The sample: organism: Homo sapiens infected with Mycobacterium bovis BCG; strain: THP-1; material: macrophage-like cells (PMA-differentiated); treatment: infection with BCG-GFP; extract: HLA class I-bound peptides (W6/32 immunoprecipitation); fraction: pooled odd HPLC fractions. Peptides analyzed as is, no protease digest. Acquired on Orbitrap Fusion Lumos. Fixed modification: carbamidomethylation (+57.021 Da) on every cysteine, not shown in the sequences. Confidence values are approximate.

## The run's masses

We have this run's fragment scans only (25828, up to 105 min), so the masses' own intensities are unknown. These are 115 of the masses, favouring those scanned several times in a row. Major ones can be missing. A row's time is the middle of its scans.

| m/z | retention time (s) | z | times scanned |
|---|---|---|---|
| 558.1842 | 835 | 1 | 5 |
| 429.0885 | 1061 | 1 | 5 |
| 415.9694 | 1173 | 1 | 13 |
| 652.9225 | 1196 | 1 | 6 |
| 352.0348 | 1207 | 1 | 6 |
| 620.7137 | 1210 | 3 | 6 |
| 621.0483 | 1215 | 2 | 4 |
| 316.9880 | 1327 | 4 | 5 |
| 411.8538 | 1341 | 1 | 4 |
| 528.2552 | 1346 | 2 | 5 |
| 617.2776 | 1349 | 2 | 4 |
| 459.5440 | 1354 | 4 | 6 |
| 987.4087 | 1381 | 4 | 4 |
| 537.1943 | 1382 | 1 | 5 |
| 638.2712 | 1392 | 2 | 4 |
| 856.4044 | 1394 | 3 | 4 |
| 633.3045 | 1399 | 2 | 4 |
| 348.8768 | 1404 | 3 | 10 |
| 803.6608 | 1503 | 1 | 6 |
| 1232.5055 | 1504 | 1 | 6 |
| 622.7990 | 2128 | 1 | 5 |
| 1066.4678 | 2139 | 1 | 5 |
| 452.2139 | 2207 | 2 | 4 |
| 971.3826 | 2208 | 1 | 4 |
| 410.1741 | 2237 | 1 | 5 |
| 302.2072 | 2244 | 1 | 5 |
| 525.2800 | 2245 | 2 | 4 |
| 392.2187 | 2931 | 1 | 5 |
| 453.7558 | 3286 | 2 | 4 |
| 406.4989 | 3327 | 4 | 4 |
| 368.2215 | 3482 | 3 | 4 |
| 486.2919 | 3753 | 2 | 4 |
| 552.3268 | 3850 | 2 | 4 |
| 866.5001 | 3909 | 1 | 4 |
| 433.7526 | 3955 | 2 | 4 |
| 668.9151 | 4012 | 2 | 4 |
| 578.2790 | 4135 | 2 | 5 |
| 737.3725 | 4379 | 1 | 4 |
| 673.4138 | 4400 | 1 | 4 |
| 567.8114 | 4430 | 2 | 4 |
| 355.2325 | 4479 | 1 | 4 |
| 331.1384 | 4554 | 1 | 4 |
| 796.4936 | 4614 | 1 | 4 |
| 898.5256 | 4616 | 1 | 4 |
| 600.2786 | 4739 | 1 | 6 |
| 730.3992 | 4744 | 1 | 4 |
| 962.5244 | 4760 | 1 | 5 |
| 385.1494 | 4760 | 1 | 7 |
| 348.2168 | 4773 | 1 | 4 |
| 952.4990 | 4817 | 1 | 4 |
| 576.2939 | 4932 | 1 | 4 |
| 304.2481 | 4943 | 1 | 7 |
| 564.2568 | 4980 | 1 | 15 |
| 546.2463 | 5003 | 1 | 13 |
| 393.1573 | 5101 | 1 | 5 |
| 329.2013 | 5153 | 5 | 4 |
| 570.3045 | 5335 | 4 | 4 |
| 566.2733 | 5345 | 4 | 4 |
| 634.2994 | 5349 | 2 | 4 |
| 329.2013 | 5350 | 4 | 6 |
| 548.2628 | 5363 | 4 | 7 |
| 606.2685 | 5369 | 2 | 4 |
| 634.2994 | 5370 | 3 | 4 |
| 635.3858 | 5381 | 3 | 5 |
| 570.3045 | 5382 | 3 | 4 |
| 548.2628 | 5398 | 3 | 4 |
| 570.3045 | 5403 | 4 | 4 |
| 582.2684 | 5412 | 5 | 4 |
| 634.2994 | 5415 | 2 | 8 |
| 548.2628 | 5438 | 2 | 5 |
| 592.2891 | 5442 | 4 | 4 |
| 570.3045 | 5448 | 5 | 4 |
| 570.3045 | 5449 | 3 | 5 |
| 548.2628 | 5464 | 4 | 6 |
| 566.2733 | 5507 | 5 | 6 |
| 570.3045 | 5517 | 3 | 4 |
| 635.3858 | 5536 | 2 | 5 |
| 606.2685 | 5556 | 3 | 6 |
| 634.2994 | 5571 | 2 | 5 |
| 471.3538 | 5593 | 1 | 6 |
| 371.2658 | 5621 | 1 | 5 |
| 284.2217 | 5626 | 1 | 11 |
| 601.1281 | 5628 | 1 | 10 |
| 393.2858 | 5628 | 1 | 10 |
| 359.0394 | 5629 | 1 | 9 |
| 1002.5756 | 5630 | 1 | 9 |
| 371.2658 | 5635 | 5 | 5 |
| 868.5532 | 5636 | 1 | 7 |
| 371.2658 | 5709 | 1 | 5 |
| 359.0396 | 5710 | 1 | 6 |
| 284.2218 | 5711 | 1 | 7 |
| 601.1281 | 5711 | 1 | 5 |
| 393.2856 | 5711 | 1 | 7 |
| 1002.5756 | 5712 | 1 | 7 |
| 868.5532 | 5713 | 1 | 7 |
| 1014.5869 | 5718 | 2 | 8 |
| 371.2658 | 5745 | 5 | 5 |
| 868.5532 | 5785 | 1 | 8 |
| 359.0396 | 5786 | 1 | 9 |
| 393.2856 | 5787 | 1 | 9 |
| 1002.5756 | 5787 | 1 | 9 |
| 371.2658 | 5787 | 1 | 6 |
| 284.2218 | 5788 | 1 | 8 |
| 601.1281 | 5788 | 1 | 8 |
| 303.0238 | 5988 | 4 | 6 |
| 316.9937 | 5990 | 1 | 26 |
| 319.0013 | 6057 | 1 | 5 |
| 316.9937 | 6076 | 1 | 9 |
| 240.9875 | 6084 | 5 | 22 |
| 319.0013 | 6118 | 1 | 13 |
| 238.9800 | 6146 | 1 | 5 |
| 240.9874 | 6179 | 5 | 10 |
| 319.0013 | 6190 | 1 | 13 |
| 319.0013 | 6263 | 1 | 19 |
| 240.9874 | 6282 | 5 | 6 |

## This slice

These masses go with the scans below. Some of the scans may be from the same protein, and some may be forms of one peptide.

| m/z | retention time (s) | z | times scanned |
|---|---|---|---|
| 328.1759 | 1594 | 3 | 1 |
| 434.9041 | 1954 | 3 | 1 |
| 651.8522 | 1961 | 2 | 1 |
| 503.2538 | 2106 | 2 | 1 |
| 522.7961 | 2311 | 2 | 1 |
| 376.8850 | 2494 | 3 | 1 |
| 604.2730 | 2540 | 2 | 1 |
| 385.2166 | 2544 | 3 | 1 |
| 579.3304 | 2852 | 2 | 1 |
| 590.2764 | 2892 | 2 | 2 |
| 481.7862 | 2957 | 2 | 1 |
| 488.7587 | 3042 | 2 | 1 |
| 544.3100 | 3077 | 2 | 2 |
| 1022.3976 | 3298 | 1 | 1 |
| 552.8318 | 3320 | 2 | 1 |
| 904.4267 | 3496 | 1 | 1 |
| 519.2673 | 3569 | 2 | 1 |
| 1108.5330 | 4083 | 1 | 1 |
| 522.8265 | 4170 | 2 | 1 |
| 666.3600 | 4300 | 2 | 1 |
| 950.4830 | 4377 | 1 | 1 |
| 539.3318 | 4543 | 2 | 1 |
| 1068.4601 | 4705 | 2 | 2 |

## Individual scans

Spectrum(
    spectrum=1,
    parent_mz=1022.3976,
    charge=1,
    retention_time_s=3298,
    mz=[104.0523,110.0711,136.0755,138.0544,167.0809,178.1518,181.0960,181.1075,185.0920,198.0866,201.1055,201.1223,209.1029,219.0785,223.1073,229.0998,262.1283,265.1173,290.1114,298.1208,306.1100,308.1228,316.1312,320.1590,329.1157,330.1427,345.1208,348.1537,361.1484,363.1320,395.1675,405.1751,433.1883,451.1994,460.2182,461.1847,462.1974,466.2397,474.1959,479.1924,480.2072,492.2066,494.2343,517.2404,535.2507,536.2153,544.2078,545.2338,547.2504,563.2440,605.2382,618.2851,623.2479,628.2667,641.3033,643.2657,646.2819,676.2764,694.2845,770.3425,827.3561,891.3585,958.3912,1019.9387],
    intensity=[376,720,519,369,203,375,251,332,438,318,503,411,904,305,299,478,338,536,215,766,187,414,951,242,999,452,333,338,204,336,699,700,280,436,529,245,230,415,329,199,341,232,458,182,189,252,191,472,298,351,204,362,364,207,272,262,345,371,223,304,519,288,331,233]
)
Hits:
1) MPSYGSAM[Oxidation]Y, firm
From: Transcription factor HIVEP3 (HIVEP3, Q5T1R4, Homo sapiens)
Peaks accounted for: Imm-M at 104.0523; Imm-Y at 136.0755; a2 at 201.1055; b2 at 229.0998; y2-CH4SO at 265.1173; internal SYG-H2O at 290.1114; internal SAM[Oxidation] at 306.1100; internal SYG at 308.1228; b3 at 316.1312; y2 at 329.1157; internal PSY-H2O at 330.1427; internal PSY at 348.1537; internal GSAM[Oxidation] at 363.1320; internal PSYG at 405.1751; a4 at 451.1994; b4-H2O at 461.1847; b4 at 479.1924; y5-CH4SO at 480.2072; internal PSYGS at 492.2066; b5 at 536.2153; y5 at 544.2078; internal PSYGSA at 563.2440; b6-H2O at 605.2382; b6 at 623.2479; y6-CH4SO at 643.2657; b7-H2O at 676.2764; b7 at 694.2845; y8-CH4SO at 827.3561; y8 at 891.3585; precursor-CH4SO at 958.3912

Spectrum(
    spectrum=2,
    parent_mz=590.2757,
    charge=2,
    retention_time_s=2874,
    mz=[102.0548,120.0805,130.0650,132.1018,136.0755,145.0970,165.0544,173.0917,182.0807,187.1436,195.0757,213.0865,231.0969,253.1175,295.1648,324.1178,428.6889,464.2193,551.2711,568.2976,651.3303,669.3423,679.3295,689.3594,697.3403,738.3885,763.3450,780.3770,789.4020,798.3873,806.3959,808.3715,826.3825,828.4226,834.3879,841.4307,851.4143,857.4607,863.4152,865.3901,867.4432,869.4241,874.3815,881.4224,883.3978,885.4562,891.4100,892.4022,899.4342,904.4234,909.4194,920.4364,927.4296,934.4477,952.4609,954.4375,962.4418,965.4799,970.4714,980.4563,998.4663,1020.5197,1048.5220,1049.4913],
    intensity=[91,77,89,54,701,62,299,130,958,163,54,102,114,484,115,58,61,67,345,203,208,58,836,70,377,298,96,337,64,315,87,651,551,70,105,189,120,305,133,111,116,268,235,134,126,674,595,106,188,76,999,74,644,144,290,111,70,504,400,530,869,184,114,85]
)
Hits:
1) EPRWQETAY, firm
From: RING finger protein unkempt homolog (UNK, Q9C0B0, Homo sapiens)
Peaks accounted for: a1 at 102.0548; Imm-Y at 136.0755; internal TA-CO at 145.0970; internal TA at 173.0917; y1 at 182.0807; internal ET-H2O at 213.0865; internal ET at 231.0969; y2 at 253.1175; b7²⁺ at 464.2193; b4-H2O at 551.2711; internal PRWQ at 568.2976; a5 at 669.3423; b5-H2O at 679.3295; b5 at 697.3403; a6 at 798.3873; b6-H2O at 808.3715; b6 at 826.3825; a7 at 899.4342; b7-H2O at 909.4194; b7 at 927.4296; a8 at 970.4714; b8-H2O at 980.4563; b8 at 998.4663
Another precursor seems to contribute: TLHRETFYL/2 at m/z 590.31, with y1 at 132.1018; y2 at 295.1648; b6 at 738.3885; y6 at 828.4226; b7 at 885.4562; y7 at 965.4799; b8 at 1048.5220

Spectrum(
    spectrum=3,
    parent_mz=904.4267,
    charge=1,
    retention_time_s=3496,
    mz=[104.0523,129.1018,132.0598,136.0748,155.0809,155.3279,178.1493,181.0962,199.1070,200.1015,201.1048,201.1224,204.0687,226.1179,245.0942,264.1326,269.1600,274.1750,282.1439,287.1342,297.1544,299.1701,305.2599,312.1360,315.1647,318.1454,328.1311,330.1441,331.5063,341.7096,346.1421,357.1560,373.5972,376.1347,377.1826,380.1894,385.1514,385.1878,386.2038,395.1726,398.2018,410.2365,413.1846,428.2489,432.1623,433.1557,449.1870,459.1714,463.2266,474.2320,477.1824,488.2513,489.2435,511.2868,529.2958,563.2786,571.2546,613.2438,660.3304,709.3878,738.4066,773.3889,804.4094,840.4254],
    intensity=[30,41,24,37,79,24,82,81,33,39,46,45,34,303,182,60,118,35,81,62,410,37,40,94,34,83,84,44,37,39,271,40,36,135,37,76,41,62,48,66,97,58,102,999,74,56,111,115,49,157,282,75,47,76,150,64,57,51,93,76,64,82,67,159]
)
Hits:
1) M[Oxidation]PMTPGAAL, fair
2) MPM[Oxidation]TPGAAL, speculative
Same sequence; the site is what is uncertain.
From: Insulin receptor substrate 2 (IRS2, Q9Y4H2, Homo sapiens)
Peaks accounted for (first sequence): Imm-M at 104.0523; b2-CH4SO at 181.0962; internal GAA at 200.1015; internal PGA at 226.1179; b2 at 245.0942; y3 at 274.1750; internal PGAA at 297.1544; b3-CH4SO at 312.1360; internal PMT at 330.1441; b3 at 376.1347; b4-CH4SO at 413.1846; y5 at 428.2489; a4 at 449.1870; b4-H2O at 459.1714; b4 at 477.1824; y6-H2O at 511.2868; y6 at 529.2958; b6-H2O at 613.2438; y7 at 660.3304; precursor-CH4SO at 840.4254

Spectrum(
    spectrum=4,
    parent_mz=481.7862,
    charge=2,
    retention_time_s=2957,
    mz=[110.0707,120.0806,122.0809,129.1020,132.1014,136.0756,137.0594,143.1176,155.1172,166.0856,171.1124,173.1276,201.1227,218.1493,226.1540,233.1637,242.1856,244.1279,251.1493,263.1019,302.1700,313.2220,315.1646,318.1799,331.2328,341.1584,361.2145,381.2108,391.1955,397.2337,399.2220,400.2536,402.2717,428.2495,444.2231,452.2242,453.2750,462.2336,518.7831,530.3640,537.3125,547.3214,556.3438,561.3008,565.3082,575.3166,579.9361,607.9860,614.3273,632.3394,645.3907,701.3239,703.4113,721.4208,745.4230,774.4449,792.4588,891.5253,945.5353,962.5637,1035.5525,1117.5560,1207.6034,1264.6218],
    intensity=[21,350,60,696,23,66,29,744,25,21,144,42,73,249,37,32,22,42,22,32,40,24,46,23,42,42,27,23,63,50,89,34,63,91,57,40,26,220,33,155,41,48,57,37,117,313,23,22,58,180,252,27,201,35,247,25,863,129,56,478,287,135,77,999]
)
Hits:
1) KLADFGLAK, tentative
2) KIADFGLAK, tentative
The sequence fits with Ile and with Leu.
From: Cyclin-dependent kinase 7 (CDK7, P50613, Homo sapiens) (or a close relative)
Peaks accounted for (first sequence): Imm-F at 120.0806; y1-H2O at 129.1020; y2-NH3 at 201.1227; y2 at 218.1493; b2 at 242.1856; b3 at 313.2220; y3 at 331.2328; a4 at 400.2536; b4 at 428.2495; a5 at 547.3214; b5 at 575.3166; b6-H2O at 614.3273; b6 at 632.3394; b7 at 745.4230; precursor at 962.5637

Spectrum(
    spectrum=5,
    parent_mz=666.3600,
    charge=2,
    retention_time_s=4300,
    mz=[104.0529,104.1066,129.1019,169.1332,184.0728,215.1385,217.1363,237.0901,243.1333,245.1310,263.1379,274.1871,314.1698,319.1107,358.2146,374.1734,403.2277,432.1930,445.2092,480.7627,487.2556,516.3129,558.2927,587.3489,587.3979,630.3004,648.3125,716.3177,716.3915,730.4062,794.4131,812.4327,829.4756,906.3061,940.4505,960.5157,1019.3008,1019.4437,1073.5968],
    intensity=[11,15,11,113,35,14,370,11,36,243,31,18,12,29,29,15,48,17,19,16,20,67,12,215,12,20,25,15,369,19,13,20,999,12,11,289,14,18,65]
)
Hits: unknown

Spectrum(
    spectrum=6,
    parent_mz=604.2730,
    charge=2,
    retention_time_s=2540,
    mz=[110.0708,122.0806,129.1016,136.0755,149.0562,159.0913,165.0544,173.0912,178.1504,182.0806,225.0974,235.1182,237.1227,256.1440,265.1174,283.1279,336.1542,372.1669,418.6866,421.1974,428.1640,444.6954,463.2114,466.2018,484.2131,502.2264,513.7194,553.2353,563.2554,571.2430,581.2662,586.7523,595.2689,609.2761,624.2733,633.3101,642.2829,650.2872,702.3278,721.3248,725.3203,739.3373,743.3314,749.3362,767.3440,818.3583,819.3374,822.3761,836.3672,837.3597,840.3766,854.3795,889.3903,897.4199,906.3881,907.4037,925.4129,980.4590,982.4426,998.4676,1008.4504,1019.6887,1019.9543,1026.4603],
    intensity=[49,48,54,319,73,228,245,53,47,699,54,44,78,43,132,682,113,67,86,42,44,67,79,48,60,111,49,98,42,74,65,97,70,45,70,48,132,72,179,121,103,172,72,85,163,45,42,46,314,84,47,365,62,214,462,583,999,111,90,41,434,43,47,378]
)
Hits:
1) WPHSTSASATY, firm
From: Versican core protein (VCAN, P13611, Homo sapiens)
Peaks accounted for: Imm-H at 110.0708; Imm-Y at 136.0755; Imm-W at 159.0913; internal AT at 173.0912; y1 at 182.0806; internal HS at 225.0974; internal PH at 235.1182; a2 at 256.1440; y2-H2O at 265.1174; y2 at 283.1279; y3-H2O at 336.1542; b8-H2O²⁺ at 418.6866; b3 at 421.1974; b9²⁺ at 463.2114; y10-H2O²⁺ at 502.2264; internal PHSTSA at 581.2662; precursor-H2O²⁺ at 595.2689; b5 at 609.2761; b7-H2O at 749.3362; b7 at 767.3440; b8-H2O at 836.3672; b8 at 854.3795; a9 at 897.4199; y9-H2O at 906.3881; b9-H2O at 907.4037; b9 at 925.4129; a10 at 998.4676; b10-H2O at 1008.4504; b10 at 1026.4603

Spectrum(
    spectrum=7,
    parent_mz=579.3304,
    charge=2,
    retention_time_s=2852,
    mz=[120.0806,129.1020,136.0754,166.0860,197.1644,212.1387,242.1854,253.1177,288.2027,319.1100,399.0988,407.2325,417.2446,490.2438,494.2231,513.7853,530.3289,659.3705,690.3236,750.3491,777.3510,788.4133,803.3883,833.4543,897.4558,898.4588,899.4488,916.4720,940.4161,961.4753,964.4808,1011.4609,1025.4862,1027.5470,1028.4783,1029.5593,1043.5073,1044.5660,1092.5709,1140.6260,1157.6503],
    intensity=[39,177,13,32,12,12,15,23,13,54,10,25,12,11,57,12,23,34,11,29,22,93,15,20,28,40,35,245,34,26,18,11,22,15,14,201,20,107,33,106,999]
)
Hits:
1) KLQEELERL, firm
From: RING finger protein unkempt homolog (UNK, Q9C0B0, Homo sapiens)
Peaks accounted for: b2 at 242.1854; y2 at 288.2027; y3 at 417.2446; b8²⁺ at 513.7853; y4 at 530.3289; y5 at 659.3705; y6 at 788.4133; y7-H2O at 898.4588; y7-NH3 at 899.4488; y7 at 916.4720; y8 at 1029.5593; precursor at 1157.6503

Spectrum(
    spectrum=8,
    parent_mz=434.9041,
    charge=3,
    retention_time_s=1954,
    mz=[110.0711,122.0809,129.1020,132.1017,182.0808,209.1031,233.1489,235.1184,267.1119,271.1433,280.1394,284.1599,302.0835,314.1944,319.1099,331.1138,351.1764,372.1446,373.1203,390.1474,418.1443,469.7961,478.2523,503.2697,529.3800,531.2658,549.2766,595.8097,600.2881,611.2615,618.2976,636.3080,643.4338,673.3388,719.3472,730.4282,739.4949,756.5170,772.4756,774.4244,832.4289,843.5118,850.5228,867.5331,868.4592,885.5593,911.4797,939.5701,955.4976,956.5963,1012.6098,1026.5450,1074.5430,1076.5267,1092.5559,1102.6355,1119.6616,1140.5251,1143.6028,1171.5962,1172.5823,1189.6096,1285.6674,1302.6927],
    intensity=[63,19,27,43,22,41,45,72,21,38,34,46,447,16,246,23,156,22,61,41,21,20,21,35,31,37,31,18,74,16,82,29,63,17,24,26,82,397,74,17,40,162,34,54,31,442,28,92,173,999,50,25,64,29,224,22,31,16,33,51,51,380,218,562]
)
Hits:
1) IPHSTKRFPGY, firm
From: Large ribosomal subunit protein uL18 (RPL5, P46777, Homo sapiens)
Peaks accounted for: Imm-H at 110.0711; y1 at 182.0808; y8²⁺ at 478.2523; y7 at 868.4592; y8 at 955.4976; y9-H2O at 1074.5430; y9 at 1092.5559; y10-H2O at 1171.5962; y10-NH3 at 1172.5823; y10 at 1189.6096; precursor at 1302.6927

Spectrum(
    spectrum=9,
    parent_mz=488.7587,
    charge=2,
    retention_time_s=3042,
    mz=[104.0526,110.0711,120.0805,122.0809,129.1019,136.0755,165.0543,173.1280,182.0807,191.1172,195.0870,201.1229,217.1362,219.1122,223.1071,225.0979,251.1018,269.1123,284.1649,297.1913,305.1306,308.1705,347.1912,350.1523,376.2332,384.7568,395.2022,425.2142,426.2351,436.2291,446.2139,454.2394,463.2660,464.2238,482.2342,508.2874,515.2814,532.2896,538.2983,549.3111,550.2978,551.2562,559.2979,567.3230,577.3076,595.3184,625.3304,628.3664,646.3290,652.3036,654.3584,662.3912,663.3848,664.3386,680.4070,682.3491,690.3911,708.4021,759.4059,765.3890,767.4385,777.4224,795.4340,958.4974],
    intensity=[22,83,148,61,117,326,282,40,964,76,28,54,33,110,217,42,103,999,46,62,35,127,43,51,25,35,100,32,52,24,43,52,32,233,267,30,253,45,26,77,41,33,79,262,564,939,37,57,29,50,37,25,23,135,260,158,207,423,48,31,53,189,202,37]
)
Hits:
1) LGHSSLISY, firm
From: Transcription factor HIVEP2 (HIVEP2, P31629, Homo sapiens)
Peaks accounted for: Imm-H at 110.0711; Imm-Y at 136.0755; internal SL-CO at 173.1280; y1 at 182.0807; internal GH at 195.0870; internal SL at 201.1229; internal HS at 225.0979; y2-H2O at 251.1018; y2 at 269.1123; b3 at 308.1705; b4 at 395.2022; internal HSSL at 425.2142; a5 at 454.2394; b5-H2O at 464.2238; b5 at 482.2342; a6 at 567.3230; b6-H2O at 577.3076; b6 at 595.3184; a7 at 680.4070; b7-H2O at 690.3911; b7 at 708.4021; a8 at 767.4385; b8-H2O at 777.4224; b8 at 795.4340
Another precursor seems to contribute: FAMIPAKEA/2 at m/z 489.26, with b2 at 219.1122; y3 at 347.1912; b3 at 350.1523; y5 at 515.2814; y6 at 628.3664; y7 at 759.4059

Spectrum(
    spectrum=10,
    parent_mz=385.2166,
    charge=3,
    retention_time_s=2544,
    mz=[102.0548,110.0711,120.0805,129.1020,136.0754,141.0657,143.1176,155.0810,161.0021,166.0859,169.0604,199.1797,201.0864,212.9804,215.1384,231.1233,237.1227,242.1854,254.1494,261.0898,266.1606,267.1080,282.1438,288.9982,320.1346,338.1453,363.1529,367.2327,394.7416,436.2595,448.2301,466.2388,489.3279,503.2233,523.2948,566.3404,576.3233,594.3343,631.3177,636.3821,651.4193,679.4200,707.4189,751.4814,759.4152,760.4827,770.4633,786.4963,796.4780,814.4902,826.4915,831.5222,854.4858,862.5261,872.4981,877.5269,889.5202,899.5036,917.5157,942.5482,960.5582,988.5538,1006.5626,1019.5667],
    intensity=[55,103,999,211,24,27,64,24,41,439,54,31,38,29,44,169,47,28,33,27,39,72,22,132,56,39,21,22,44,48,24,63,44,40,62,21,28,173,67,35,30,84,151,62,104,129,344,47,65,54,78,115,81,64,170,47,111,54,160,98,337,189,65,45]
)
Hits:
1) [Gln->pyro-Glu]-QGLLKKHEAF, firm
From: Spectrin alpha chain, non-erythrocytic 1 (SPTAN1, Q13813, Homo sapiens)
Peaks accounted for: Imm-E at 102.0548; Imm-H at 110.0711; Imm-F at 120.0805; a2 at 141.0657; y1 at 166.0859; b2 at 169.0604; internal EA at 201.0864; y2 at 237.1227; internal LK at 242.1854; a3 at 254.1494; internal KH at 266.1606; internal HE at 267.1080; b3 at 282.1438; internal HEA-H2O at 320.1346; internal HEA at 338.1453; b7²⁺ at 394.7416; internal KHEA at 466.2388; y4 at 503.2233; internal KKHE at 523.2948; y5 at 631.3177; b6 at 651.4193; y6 at 759.4152; b7-H2O at 770.4633; y7-H2O at 854.4858; y7 at 872.4981; a8 at 889.5202; b8-H2O at 899.5036; b8 at 917.5157; a9 at 960.5582; b9 at 988.5538

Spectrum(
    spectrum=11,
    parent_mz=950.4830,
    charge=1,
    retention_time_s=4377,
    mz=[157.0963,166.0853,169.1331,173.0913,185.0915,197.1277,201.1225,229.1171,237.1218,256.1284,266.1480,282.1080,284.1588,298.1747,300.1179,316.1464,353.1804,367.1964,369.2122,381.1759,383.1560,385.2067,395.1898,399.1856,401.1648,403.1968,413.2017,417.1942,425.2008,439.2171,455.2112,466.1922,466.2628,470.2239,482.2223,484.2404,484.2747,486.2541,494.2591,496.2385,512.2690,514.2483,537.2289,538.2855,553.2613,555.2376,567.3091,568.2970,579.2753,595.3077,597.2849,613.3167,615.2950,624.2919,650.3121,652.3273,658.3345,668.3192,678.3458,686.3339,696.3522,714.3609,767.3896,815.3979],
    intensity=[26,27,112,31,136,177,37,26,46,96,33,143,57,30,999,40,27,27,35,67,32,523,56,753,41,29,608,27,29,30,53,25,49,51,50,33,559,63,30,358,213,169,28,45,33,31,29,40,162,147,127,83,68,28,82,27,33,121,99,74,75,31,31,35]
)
Hits:
1) VPSDITTAF, firm
From: Versican core protein (VCAN, P13611, Homo sapiens)
Peaks accounted for: y1 at 166.0853; a2 at 169.1331; b2 at 197.1277; y2 at 237.1218; internal PSD-H2O at 282.1080; b3 at 284.1588; internal PSD at 300.1179; internal SDI at 316.1464; b4-H2O at 381.1759; b4 at 399.1856; internal PSDI at 413.2017; internal SDIT at 417.1942; y4 at 439.2171; a5 at 484.2747; b5-H2O at 494.2591; b5 at 512.2690; internal PSDIT at 514.2483; b6-H2O at 595.3077; b6 at 613.3167; internal PSDITT at 615.2950; b7-H2O at 696.3522; b7 at 714.3609; b8-H2O at 767.3896

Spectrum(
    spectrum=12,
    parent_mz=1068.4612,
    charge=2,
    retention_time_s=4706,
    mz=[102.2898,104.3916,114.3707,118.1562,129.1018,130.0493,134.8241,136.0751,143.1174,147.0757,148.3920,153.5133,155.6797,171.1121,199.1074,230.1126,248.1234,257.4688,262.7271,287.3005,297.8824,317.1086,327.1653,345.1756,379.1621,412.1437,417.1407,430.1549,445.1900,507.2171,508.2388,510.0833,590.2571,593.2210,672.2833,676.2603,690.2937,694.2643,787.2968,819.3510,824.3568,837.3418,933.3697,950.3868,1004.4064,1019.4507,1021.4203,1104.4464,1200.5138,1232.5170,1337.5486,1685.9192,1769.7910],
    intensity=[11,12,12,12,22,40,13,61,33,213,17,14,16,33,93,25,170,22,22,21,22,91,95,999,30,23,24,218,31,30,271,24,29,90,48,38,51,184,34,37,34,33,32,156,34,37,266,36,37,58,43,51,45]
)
Hits:
1) [Acetyl]-ASNDYTQQATQSYGAYPTQ, firm
From: RNA-binding protein FUS (FUS, P35637, Homo sapiens)
Peaks accounted for: y1-NH3 at 130.0493; Imm-Y at 136.0751; y1 at 147.0757; internal PT-CO at 171.1121; internal PT at 199.1074; y2-H2O at 230.1126; y2 at 248.1234; internal SND at 317.1086; y3-H2O at 327.1653; y3 at 345.1756; internal QSY at 379.1621; b4-H2O at 412.1437; b4 at 430.1549; y4 at 508.2388; b5 at 593.2210; b6-H2O at 676.2603; b6 at 694.2643; b8 at 950.3868; b9 at 1021.4203; b10-H2O at 1104.4464; b11-H2O at 1232.5170; b12 at 1337.5486

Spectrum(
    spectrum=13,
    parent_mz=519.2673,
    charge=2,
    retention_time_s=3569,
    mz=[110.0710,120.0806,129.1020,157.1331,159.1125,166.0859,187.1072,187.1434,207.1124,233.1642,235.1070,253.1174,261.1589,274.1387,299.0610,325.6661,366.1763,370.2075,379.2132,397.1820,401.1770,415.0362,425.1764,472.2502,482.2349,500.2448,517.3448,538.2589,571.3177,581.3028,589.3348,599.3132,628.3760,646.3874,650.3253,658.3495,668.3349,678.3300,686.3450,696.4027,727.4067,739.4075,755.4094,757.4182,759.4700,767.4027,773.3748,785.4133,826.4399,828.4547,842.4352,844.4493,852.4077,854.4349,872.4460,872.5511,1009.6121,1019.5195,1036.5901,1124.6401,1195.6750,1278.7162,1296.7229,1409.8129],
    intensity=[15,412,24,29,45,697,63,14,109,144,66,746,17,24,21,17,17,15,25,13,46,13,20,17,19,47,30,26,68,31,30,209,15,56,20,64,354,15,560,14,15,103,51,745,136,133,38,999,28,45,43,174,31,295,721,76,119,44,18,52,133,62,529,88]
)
Hits:
1) EDRVVSVSF, firm
From: UDP-GalNAc:beta-1,3-N-acetylgalactosaminyltransferase 2 (B3GALNT2, Q8NCR0, Homo sapiens)
Peaks accounted for: Imm-F at 120.0806; internal VS-CO at 159.1125; y1 at 166.0859; internal VS at 187.1072; y2-H2O at 235.1070; y2 at 253.1174; internal SVS at 274.1387; b3 at 401.1770; a4 at 472.2502; b4-H2O at 482.2349; b4 at 500.2448; a5 at 571.3177; b5-H2O at 581.3028; b5 at 599.3132; a6 at 658.3495; b6-H2O at 668.3349; b6 at 686.3450; a7 at 757.4182; b7-H2O at 767.4027; b7 at 785.4133; a8 at 844.4493; b8-H2O at 854.4349; b8 at 872.4460

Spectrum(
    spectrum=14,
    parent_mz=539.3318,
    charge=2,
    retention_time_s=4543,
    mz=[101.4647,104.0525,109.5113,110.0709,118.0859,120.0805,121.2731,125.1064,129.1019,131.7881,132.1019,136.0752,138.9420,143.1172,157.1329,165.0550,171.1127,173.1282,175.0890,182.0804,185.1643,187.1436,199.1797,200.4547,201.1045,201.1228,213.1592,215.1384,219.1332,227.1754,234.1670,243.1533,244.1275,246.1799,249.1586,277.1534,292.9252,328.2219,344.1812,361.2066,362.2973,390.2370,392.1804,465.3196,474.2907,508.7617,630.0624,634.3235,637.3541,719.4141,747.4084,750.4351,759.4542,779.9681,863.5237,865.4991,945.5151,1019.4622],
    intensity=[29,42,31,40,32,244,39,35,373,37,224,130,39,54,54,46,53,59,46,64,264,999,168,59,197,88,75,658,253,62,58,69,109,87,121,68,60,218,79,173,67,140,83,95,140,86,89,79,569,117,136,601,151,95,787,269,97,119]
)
Hits:
1) TLIIYLDKV, firm
From: Complement C3 (C3, P01024, Homo sapiens)
Peaks accounted for: y1 at 118.0859; Imm-Y at 136.0752; a2 at 187.1436; internal LI-CO at 199.1797; b2 at 215.1384; internal LI at 227.1754; internal DK at 244.1275; y2 at 246.1799; internal IY-CO at 249.1586; internal IY at 277.1534; b3 at 328.2219; y3-NH3 at 344.1812; y3 at 361.2066; internal IIY at 390.2370; internal YLD at 392.1804; y4 at 474.2907; y5 at 637.3541; y6 at 750.4351; y7 at 863.5237

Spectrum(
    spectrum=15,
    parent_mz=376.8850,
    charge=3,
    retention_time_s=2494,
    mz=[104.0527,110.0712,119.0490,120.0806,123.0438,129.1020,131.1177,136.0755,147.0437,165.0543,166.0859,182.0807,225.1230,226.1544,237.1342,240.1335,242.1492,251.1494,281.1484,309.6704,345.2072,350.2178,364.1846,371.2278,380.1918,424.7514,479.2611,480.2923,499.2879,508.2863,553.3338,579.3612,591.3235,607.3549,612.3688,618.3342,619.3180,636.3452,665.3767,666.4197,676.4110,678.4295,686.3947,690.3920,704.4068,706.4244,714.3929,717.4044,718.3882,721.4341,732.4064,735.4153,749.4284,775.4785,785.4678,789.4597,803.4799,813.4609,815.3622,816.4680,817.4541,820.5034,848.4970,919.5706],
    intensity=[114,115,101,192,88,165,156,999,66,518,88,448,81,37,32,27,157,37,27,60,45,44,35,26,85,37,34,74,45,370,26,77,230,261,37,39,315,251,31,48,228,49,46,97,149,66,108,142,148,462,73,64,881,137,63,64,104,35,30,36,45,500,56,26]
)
Hits:
1) LQKELHVVY, firm
From: Ras GTPase-activating protein 1 (RASA1, P20936, Homo sapiens)
Peaks accounted for: Imm-H at 110.0712; Imm-Y at 136.0755; y1 at 182.0807; b2-NH3 at 225.1230; b2 at 242.1492; y2 at 281.1484; internal LHV at 350.2178; internal KEL at 371.2278; internal ELH at 380.1918; b7²⁺ at 424.7514; internal ELHV at 479.2611; b4 at 499.2879; y8²⁺ at 508.2863; b5 at 612.3688; a6 at 721.4341; b6-NH3 at 732.4064; b6 at 749.4284; a7 at 820.5034; b7 at 848.4970

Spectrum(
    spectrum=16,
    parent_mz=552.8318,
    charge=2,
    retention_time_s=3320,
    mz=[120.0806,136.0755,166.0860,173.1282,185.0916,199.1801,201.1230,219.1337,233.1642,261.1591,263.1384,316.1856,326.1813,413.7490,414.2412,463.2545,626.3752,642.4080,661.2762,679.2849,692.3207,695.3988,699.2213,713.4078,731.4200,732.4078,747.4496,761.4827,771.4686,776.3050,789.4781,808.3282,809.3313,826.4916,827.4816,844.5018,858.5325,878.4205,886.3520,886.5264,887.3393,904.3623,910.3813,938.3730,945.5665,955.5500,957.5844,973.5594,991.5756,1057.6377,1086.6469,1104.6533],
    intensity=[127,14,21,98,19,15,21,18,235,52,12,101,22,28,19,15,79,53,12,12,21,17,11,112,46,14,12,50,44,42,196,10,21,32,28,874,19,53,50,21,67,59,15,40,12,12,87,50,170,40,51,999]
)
Hits:
1) FLPRKFPSL, firm
From: Ribosome biogenesis protein BOP1 (BOP1, Q14137, Homo sapiens)
Peaks accounted for: Imm-F at 120.0806; internal PS at 185.0916; y2-H2O at 201.1230; y2 at 219.1337; a2 at 233.1642; b2 at 261.1591; y3 at 316.1856; y7-H2O²⁺ at 413.7490; y7-NH3²⁺ at 414.2412; y4 at 463.2545; internal PRKFP at 626.3752; b5 at 642.4080; internal PRKFPS at 713.4078; y6 at 747.4496; a6 at 761.4827; b6-H2O at 771.4686; b6 at 789.4781; y7-H2O at 826.4916; y7-NH3 at 827.4816; y7 at 844.5018; a7 at 858.5325; b7 at 886.5264; a8 at 945.5665; b8-H2O at 955.5500; y8 at 957.5844; b8 at 973.5594; precursor at 1104.6533

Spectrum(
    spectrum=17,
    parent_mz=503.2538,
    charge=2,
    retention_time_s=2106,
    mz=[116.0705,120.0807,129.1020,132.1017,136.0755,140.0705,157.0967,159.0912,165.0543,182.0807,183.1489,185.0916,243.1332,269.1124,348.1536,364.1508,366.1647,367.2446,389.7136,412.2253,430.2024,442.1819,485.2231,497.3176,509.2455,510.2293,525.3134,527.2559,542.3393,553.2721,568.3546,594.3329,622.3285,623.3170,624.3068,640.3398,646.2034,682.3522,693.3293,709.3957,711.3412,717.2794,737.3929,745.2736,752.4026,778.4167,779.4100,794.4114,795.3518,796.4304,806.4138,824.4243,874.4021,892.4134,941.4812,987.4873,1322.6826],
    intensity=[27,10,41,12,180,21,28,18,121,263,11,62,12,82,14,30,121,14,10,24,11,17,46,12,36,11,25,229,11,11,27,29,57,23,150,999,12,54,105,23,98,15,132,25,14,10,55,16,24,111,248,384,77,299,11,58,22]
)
Hits:
1) IPRGTDPSY, firm
From: Roquin-1 (RC3H1, Q5TC82, Homo sapiens)
Peaks accounted for: Imm-Y at 136.0755; internal PS-CO at 157.0967; y1 at 182.0807; a2 at 183.1489; internal PS at 185.0916; y2 at 269.1124; y3-H2O at 348.1536; y3 at 366.1647; b3 at 367.2446; internal RGTD at 430.2024; a5 at 497.3176; b5 at 525.3134; internal PRGTD at 527.2559; b6-H2O at 622.3285; b6-NH3 at 623.3170; internal PRGTDP at 624.3068; b6 at 640.3398; a7 at 709.3957; b7 at 737.3929; a8 at 796.4304; b8-H2O at 806.4138; b8 at 824.4243; y8-H2O at 874.4021; y8 at 892.4134

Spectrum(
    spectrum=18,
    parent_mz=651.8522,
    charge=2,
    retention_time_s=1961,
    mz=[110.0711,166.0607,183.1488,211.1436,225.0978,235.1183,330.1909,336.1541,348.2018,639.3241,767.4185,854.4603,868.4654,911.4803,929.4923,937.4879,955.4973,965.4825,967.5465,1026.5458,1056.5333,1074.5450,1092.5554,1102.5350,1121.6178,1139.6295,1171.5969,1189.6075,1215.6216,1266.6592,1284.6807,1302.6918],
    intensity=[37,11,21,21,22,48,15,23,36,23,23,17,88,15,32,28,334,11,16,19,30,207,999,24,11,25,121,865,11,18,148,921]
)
The same neutral mass as scan 8, at another charge and at about the same time. Shared peaks include scan 8's y7, y8, y9 and y10.
Hits:
1) IPHSTKRFPGY, firm
From: Large ribosomal subunit protein uL18 (RPL5, P46777, Homo sapiens)
Peaks accounted for: Imm-H at 110.0711; a2 at 183.1488; b2 at 211.1436; internal HS at 225.0978; internal PH at 235.1183; b3-H2O at 330.1909; y3 at 336.1541; b3 at 348.2018; y5 at 639.3241; y6 at 767.4185; y7 at 868.4654; y8-H2O at 937.4879; y8 at 955.4973; b8 at 967.5465; y9-H2O at 1074.5450; y9 at 1092.5554; b10 at 1121.6178; y10-H2O at 1171.5969; y10 at 1189.6075; precursor at 1302.6918

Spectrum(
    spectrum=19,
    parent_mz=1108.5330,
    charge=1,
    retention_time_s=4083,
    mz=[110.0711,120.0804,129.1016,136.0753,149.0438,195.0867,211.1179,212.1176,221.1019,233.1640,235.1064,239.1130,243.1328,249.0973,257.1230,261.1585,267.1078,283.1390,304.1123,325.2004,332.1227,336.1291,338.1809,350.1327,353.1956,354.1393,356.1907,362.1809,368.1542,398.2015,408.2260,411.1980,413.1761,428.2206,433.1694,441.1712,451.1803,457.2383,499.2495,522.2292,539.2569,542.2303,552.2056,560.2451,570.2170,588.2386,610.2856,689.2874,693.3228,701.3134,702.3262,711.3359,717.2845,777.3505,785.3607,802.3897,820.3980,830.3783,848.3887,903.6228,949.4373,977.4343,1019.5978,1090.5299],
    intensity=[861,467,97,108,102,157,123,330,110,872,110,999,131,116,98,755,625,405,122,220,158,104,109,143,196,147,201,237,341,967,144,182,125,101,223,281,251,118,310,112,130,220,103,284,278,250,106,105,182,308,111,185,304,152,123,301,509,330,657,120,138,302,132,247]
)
Hits:
1) FIFSDTHEL, firm
From: Protein mono-ADP-ribosyltransferase PARP4 (PARP4, Q9UKK3, Homo sapiens)
Peaks accounted for: Imm-H at 110.0711; Imm-F at 120.0804; a2 at 233.1640; y2-H2O at 243.1328; b2 at 261.1585; internal SDT at 304.1123; internal FSD-H2O at 332.1227; internal DTH-H2O at 336.1291; internal FSD at 350.1327; internal DTH at 354.1393; internal THE at 368.1542; y3 at 398.2015; b3 at 408.2260; internal SDTH at 441.1712; internal FSDT at 451.1803; y4 at 499.2495; b5 at 610.2856; b6-H2O at 693.3228; y6 at 701.3134; b6 at 711.3359; a7 at 820.3980; b7-H2O at 830.3783; b7 at 848.3887; a8 at 949.4373; b8 at 977.4343

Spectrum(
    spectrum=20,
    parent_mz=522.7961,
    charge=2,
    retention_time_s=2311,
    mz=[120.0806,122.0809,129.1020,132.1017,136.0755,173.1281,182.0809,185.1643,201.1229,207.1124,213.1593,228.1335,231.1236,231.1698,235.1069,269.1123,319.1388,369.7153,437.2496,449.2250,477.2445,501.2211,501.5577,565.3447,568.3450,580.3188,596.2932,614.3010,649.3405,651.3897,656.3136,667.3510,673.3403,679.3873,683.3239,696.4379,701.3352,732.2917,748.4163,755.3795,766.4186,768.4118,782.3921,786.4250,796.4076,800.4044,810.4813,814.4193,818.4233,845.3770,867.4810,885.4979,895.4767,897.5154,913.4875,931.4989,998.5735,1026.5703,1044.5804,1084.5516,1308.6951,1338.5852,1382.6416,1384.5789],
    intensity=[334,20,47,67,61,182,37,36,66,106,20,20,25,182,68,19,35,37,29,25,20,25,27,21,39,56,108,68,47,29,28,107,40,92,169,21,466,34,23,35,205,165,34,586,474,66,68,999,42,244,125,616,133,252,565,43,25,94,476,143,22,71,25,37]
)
Hits:
1) FSNKHSLVL, firm
From: Zinc finger protein 776 (ZNF776, Q68DI1, Homo sapiens)
Peaks accounted for: Imm-F at 120.0806; y1 at 132.1017; internal SL-CO at 173.1281; internal SL at 201.1229; a2 at 207.1124; y2-H2O at 213.1593; y2 at 231.1698; b2 at 235.1069; internal HSLV at 437.2496; b4 at 477.2445; y5 at 568.3450; b5-H2O at 596.2932; b5 at 614.3010; a6 at 673.3403; b6-H2O at 683.3239; y6 at 696.4379; b6 at 701.3352; a7 at 786.4250; b7-H2O at 796.4076; y7 at 810.4813; b7 at 814.4193; a8 at 885.4979; b8-H2O at 895.4767; y8 at 897.5154; b8 at 913.4875; precursor at 1044.5804

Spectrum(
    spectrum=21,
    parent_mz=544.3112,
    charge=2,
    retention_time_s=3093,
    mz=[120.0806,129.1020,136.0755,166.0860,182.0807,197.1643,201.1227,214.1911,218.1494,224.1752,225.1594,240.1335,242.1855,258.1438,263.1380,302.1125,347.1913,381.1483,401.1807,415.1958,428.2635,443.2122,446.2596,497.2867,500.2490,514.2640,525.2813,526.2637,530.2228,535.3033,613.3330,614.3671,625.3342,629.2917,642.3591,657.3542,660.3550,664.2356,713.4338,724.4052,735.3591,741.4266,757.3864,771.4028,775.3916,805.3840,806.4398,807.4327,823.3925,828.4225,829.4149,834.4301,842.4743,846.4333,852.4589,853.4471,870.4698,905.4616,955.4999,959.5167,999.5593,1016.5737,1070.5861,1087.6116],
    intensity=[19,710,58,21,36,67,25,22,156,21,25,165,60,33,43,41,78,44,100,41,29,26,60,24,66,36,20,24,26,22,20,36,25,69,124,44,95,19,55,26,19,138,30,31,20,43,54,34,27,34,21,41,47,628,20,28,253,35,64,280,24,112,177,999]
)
Hits:
1) KIWDVVEKA, firm
From: Complement C3 (C3, P01024, Homo sapiens)
Peaks accounted for: y2-NH3 at 201.1227; a2 at 214.1911; y2 at 218.1494; b2-H2O at 224.1752; b2-NH3 at 225.1594; b2 at 242.1855; y3 at 347.1913; internal WDV at 401.1807; internal IWD at 415.1958; b3 at 428.2635; internal DVVE at 443.2122; y4 at 446.2596; internal WDVV at 500.2490; internal IWDV at 514.2640; b4-H2O at 525.2813; b4-NH3 at 526.2637; precursor-H2O²⁺ at 535.3033; a5 at 614.3671; b5-NH3 at 625.3342; b5 at 642.3591; y6 at 660.3550; a6 at 713.4338; b6-NH3 at 724.4052; b6 at 741.4266; y7-H2O at 828.4225; a7 at 842.4743; y7 at 846.4333; b7-H2O at 852.4589; b7-NH3 at 853.4471; b7 at 870.4698; y8 at 959.5167; precursor at 1087.6116

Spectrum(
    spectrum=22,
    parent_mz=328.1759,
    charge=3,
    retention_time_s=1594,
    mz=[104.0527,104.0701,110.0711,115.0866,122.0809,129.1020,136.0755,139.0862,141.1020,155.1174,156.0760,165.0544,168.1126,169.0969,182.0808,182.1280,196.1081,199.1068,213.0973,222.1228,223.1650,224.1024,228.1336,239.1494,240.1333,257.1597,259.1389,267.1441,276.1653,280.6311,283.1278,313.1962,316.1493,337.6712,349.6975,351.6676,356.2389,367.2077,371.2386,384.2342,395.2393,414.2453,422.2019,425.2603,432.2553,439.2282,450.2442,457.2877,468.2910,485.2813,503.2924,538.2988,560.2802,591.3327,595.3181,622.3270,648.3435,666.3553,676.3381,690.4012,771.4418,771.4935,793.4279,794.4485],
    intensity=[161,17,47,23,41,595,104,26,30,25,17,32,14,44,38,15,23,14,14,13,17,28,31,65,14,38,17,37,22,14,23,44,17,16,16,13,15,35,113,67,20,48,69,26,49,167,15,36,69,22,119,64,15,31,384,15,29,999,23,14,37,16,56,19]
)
Hits:
1) MGKAGVRTY, firm
From: Versican core protein (VCAN, P13611, Homo sapiens)
Peaks accounted for: Imm-M at 104.0527; Imm-Y at 136.0755; y1 at 182.0808; internal AGV at 228.1336; internal GKA at 257.1597; y2 at 283.1278; internal GVR at 313.1962; internal AGVR at 384.2342; internal GVRT at 414.2453; y3-NH3 at 422.2019; y3 at 439.2282; y4 at 538.2988; y5 at 595.3181; y6-H2O at 648.3435; y6 at 666.3553; y7 at 794.4485

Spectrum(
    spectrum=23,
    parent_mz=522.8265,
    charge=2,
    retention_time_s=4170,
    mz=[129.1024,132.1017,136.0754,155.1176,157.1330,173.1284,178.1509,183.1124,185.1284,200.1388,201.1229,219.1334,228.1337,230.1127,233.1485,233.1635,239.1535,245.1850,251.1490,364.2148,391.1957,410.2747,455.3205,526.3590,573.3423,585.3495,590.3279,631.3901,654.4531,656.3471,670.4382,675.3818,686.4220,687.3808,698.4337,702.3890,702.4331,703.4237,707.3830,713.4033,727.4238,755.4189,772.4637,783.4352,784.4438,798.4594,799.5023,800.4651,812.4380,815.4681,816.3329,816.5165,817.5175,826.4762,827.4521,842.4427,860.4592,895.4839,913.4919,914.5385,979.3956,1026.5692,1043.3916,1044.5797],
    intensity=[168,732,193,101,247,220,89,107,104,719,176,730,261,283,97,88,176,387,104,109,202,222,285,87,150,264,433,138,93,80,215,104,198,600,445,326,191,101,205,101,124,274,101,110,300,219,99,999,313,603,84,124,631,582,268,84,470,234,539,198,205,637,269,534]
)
Hits:
1) NLYKAPILL, firm
From: Lysine-specific histone demethylase 1A (KDM1A, O60341, Homo sapiens)
Peaks accounted for: y1 at 132.1017; Imm-Y at 136.0754; a2 at 200.1388; b2 at 228.1337; y2 at 245.1850; b3 at 391.1957; internal KAPI at 410.2747; y4 at 455.3205; y5 at 526.3590; b5 at 590.3279; y6 at 654.4531; b6 at 687.3808; b7-NH3 at 783.4352; b7 at 800.4651; y7 at 817.5175

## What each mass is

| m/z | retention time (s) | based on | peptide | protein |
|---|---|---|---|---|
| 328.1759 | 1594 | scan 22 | MGKAGVRTY | VCAN |
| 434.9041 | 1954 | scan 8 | IPHSTKRFPGY | RPL5 |
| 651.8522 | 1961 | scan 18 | IPHSTKRFPGY | RPL5 |
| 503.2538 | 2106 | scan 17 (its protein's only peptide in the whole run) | IPRGTDPSY | RC3H1 (rests on one peptide) |
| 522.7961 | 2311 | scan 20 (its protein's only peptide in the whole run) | FSNKHSLVL | ZNF776 (rests on one peptide) |
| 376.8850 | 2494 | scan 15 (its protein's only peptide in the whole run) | LQKELHVVY | RASA1 (rests on one peptide) |
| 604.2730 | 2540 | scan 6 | WPHSTSASATY | VCAN |
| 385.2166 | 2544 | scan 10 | [Gln->pyro-Glu]-QGLLKKHEAF | SPTAN1 |
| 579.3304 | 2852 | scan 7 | KLQEELERL | UNK |
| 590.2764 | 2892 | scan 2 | EPRWQETAY | UNK |
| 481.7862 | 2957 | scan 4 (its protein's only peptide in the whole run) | KLADFGLAK (I or L uncertain) | CDK7 (or a close relative) (rests on one peptide) |
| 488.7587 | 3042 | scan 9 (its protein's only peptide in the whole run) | LGHSSLISY | HIVEP2 (rests on one peptide) |
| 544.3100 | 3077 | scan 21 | KIWDVVEKA | C3 |
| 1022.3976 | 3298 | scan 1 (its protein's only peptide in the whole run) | MPSYGSAM[Oxidation]Y | HIVEP3 (rests on one peptide) |
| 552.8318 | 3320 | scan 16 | FLPRKFPSL | BOP1 |
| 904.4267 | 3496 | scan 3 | M[Oxidation]PMTPGAAL (site uncertain) | IRS2 |
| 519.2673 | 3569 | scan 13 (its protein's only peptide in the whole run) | EDRVVSVSF | B3GALNT2 (rests on one peptide) |
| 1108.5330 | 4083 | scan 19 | FIFSDTHEL | PARP4 |
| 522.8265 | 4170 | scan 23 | NLYKAPILL | KDM1A |
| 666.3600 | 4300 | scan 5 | unknown | - |
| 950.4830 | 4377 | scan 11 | VPSDITTAF | VCAN |
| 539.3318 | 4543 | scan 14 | TLIIYLDKV | C3 |
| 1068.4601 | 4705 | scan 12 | [Acetyl]-ASNDYTQQATQSYGAYPTQ | FUS |

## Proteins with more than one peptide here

- Scans 2 and 7: 2 peptides of RING finger protein unkempt homolog (UNK, Q9C0B0, Homo sapiens). These scans cover residues 203-211 and 712-720 of its 810 residues.
- Scans 6, 11 and 22: 3 peptides of Versican core protein (VCAN, P13611, Homo sapiens). These scans cover residues 222-230, 1203-1211 and 2974-2984 of its 3396 residues.
- Scans 14 and 21: 2 peptides of Complement C3 (C3, P01024, Homo sapiens). These scans cover residues 615-623 and 1443-1451 of its 1663 residues.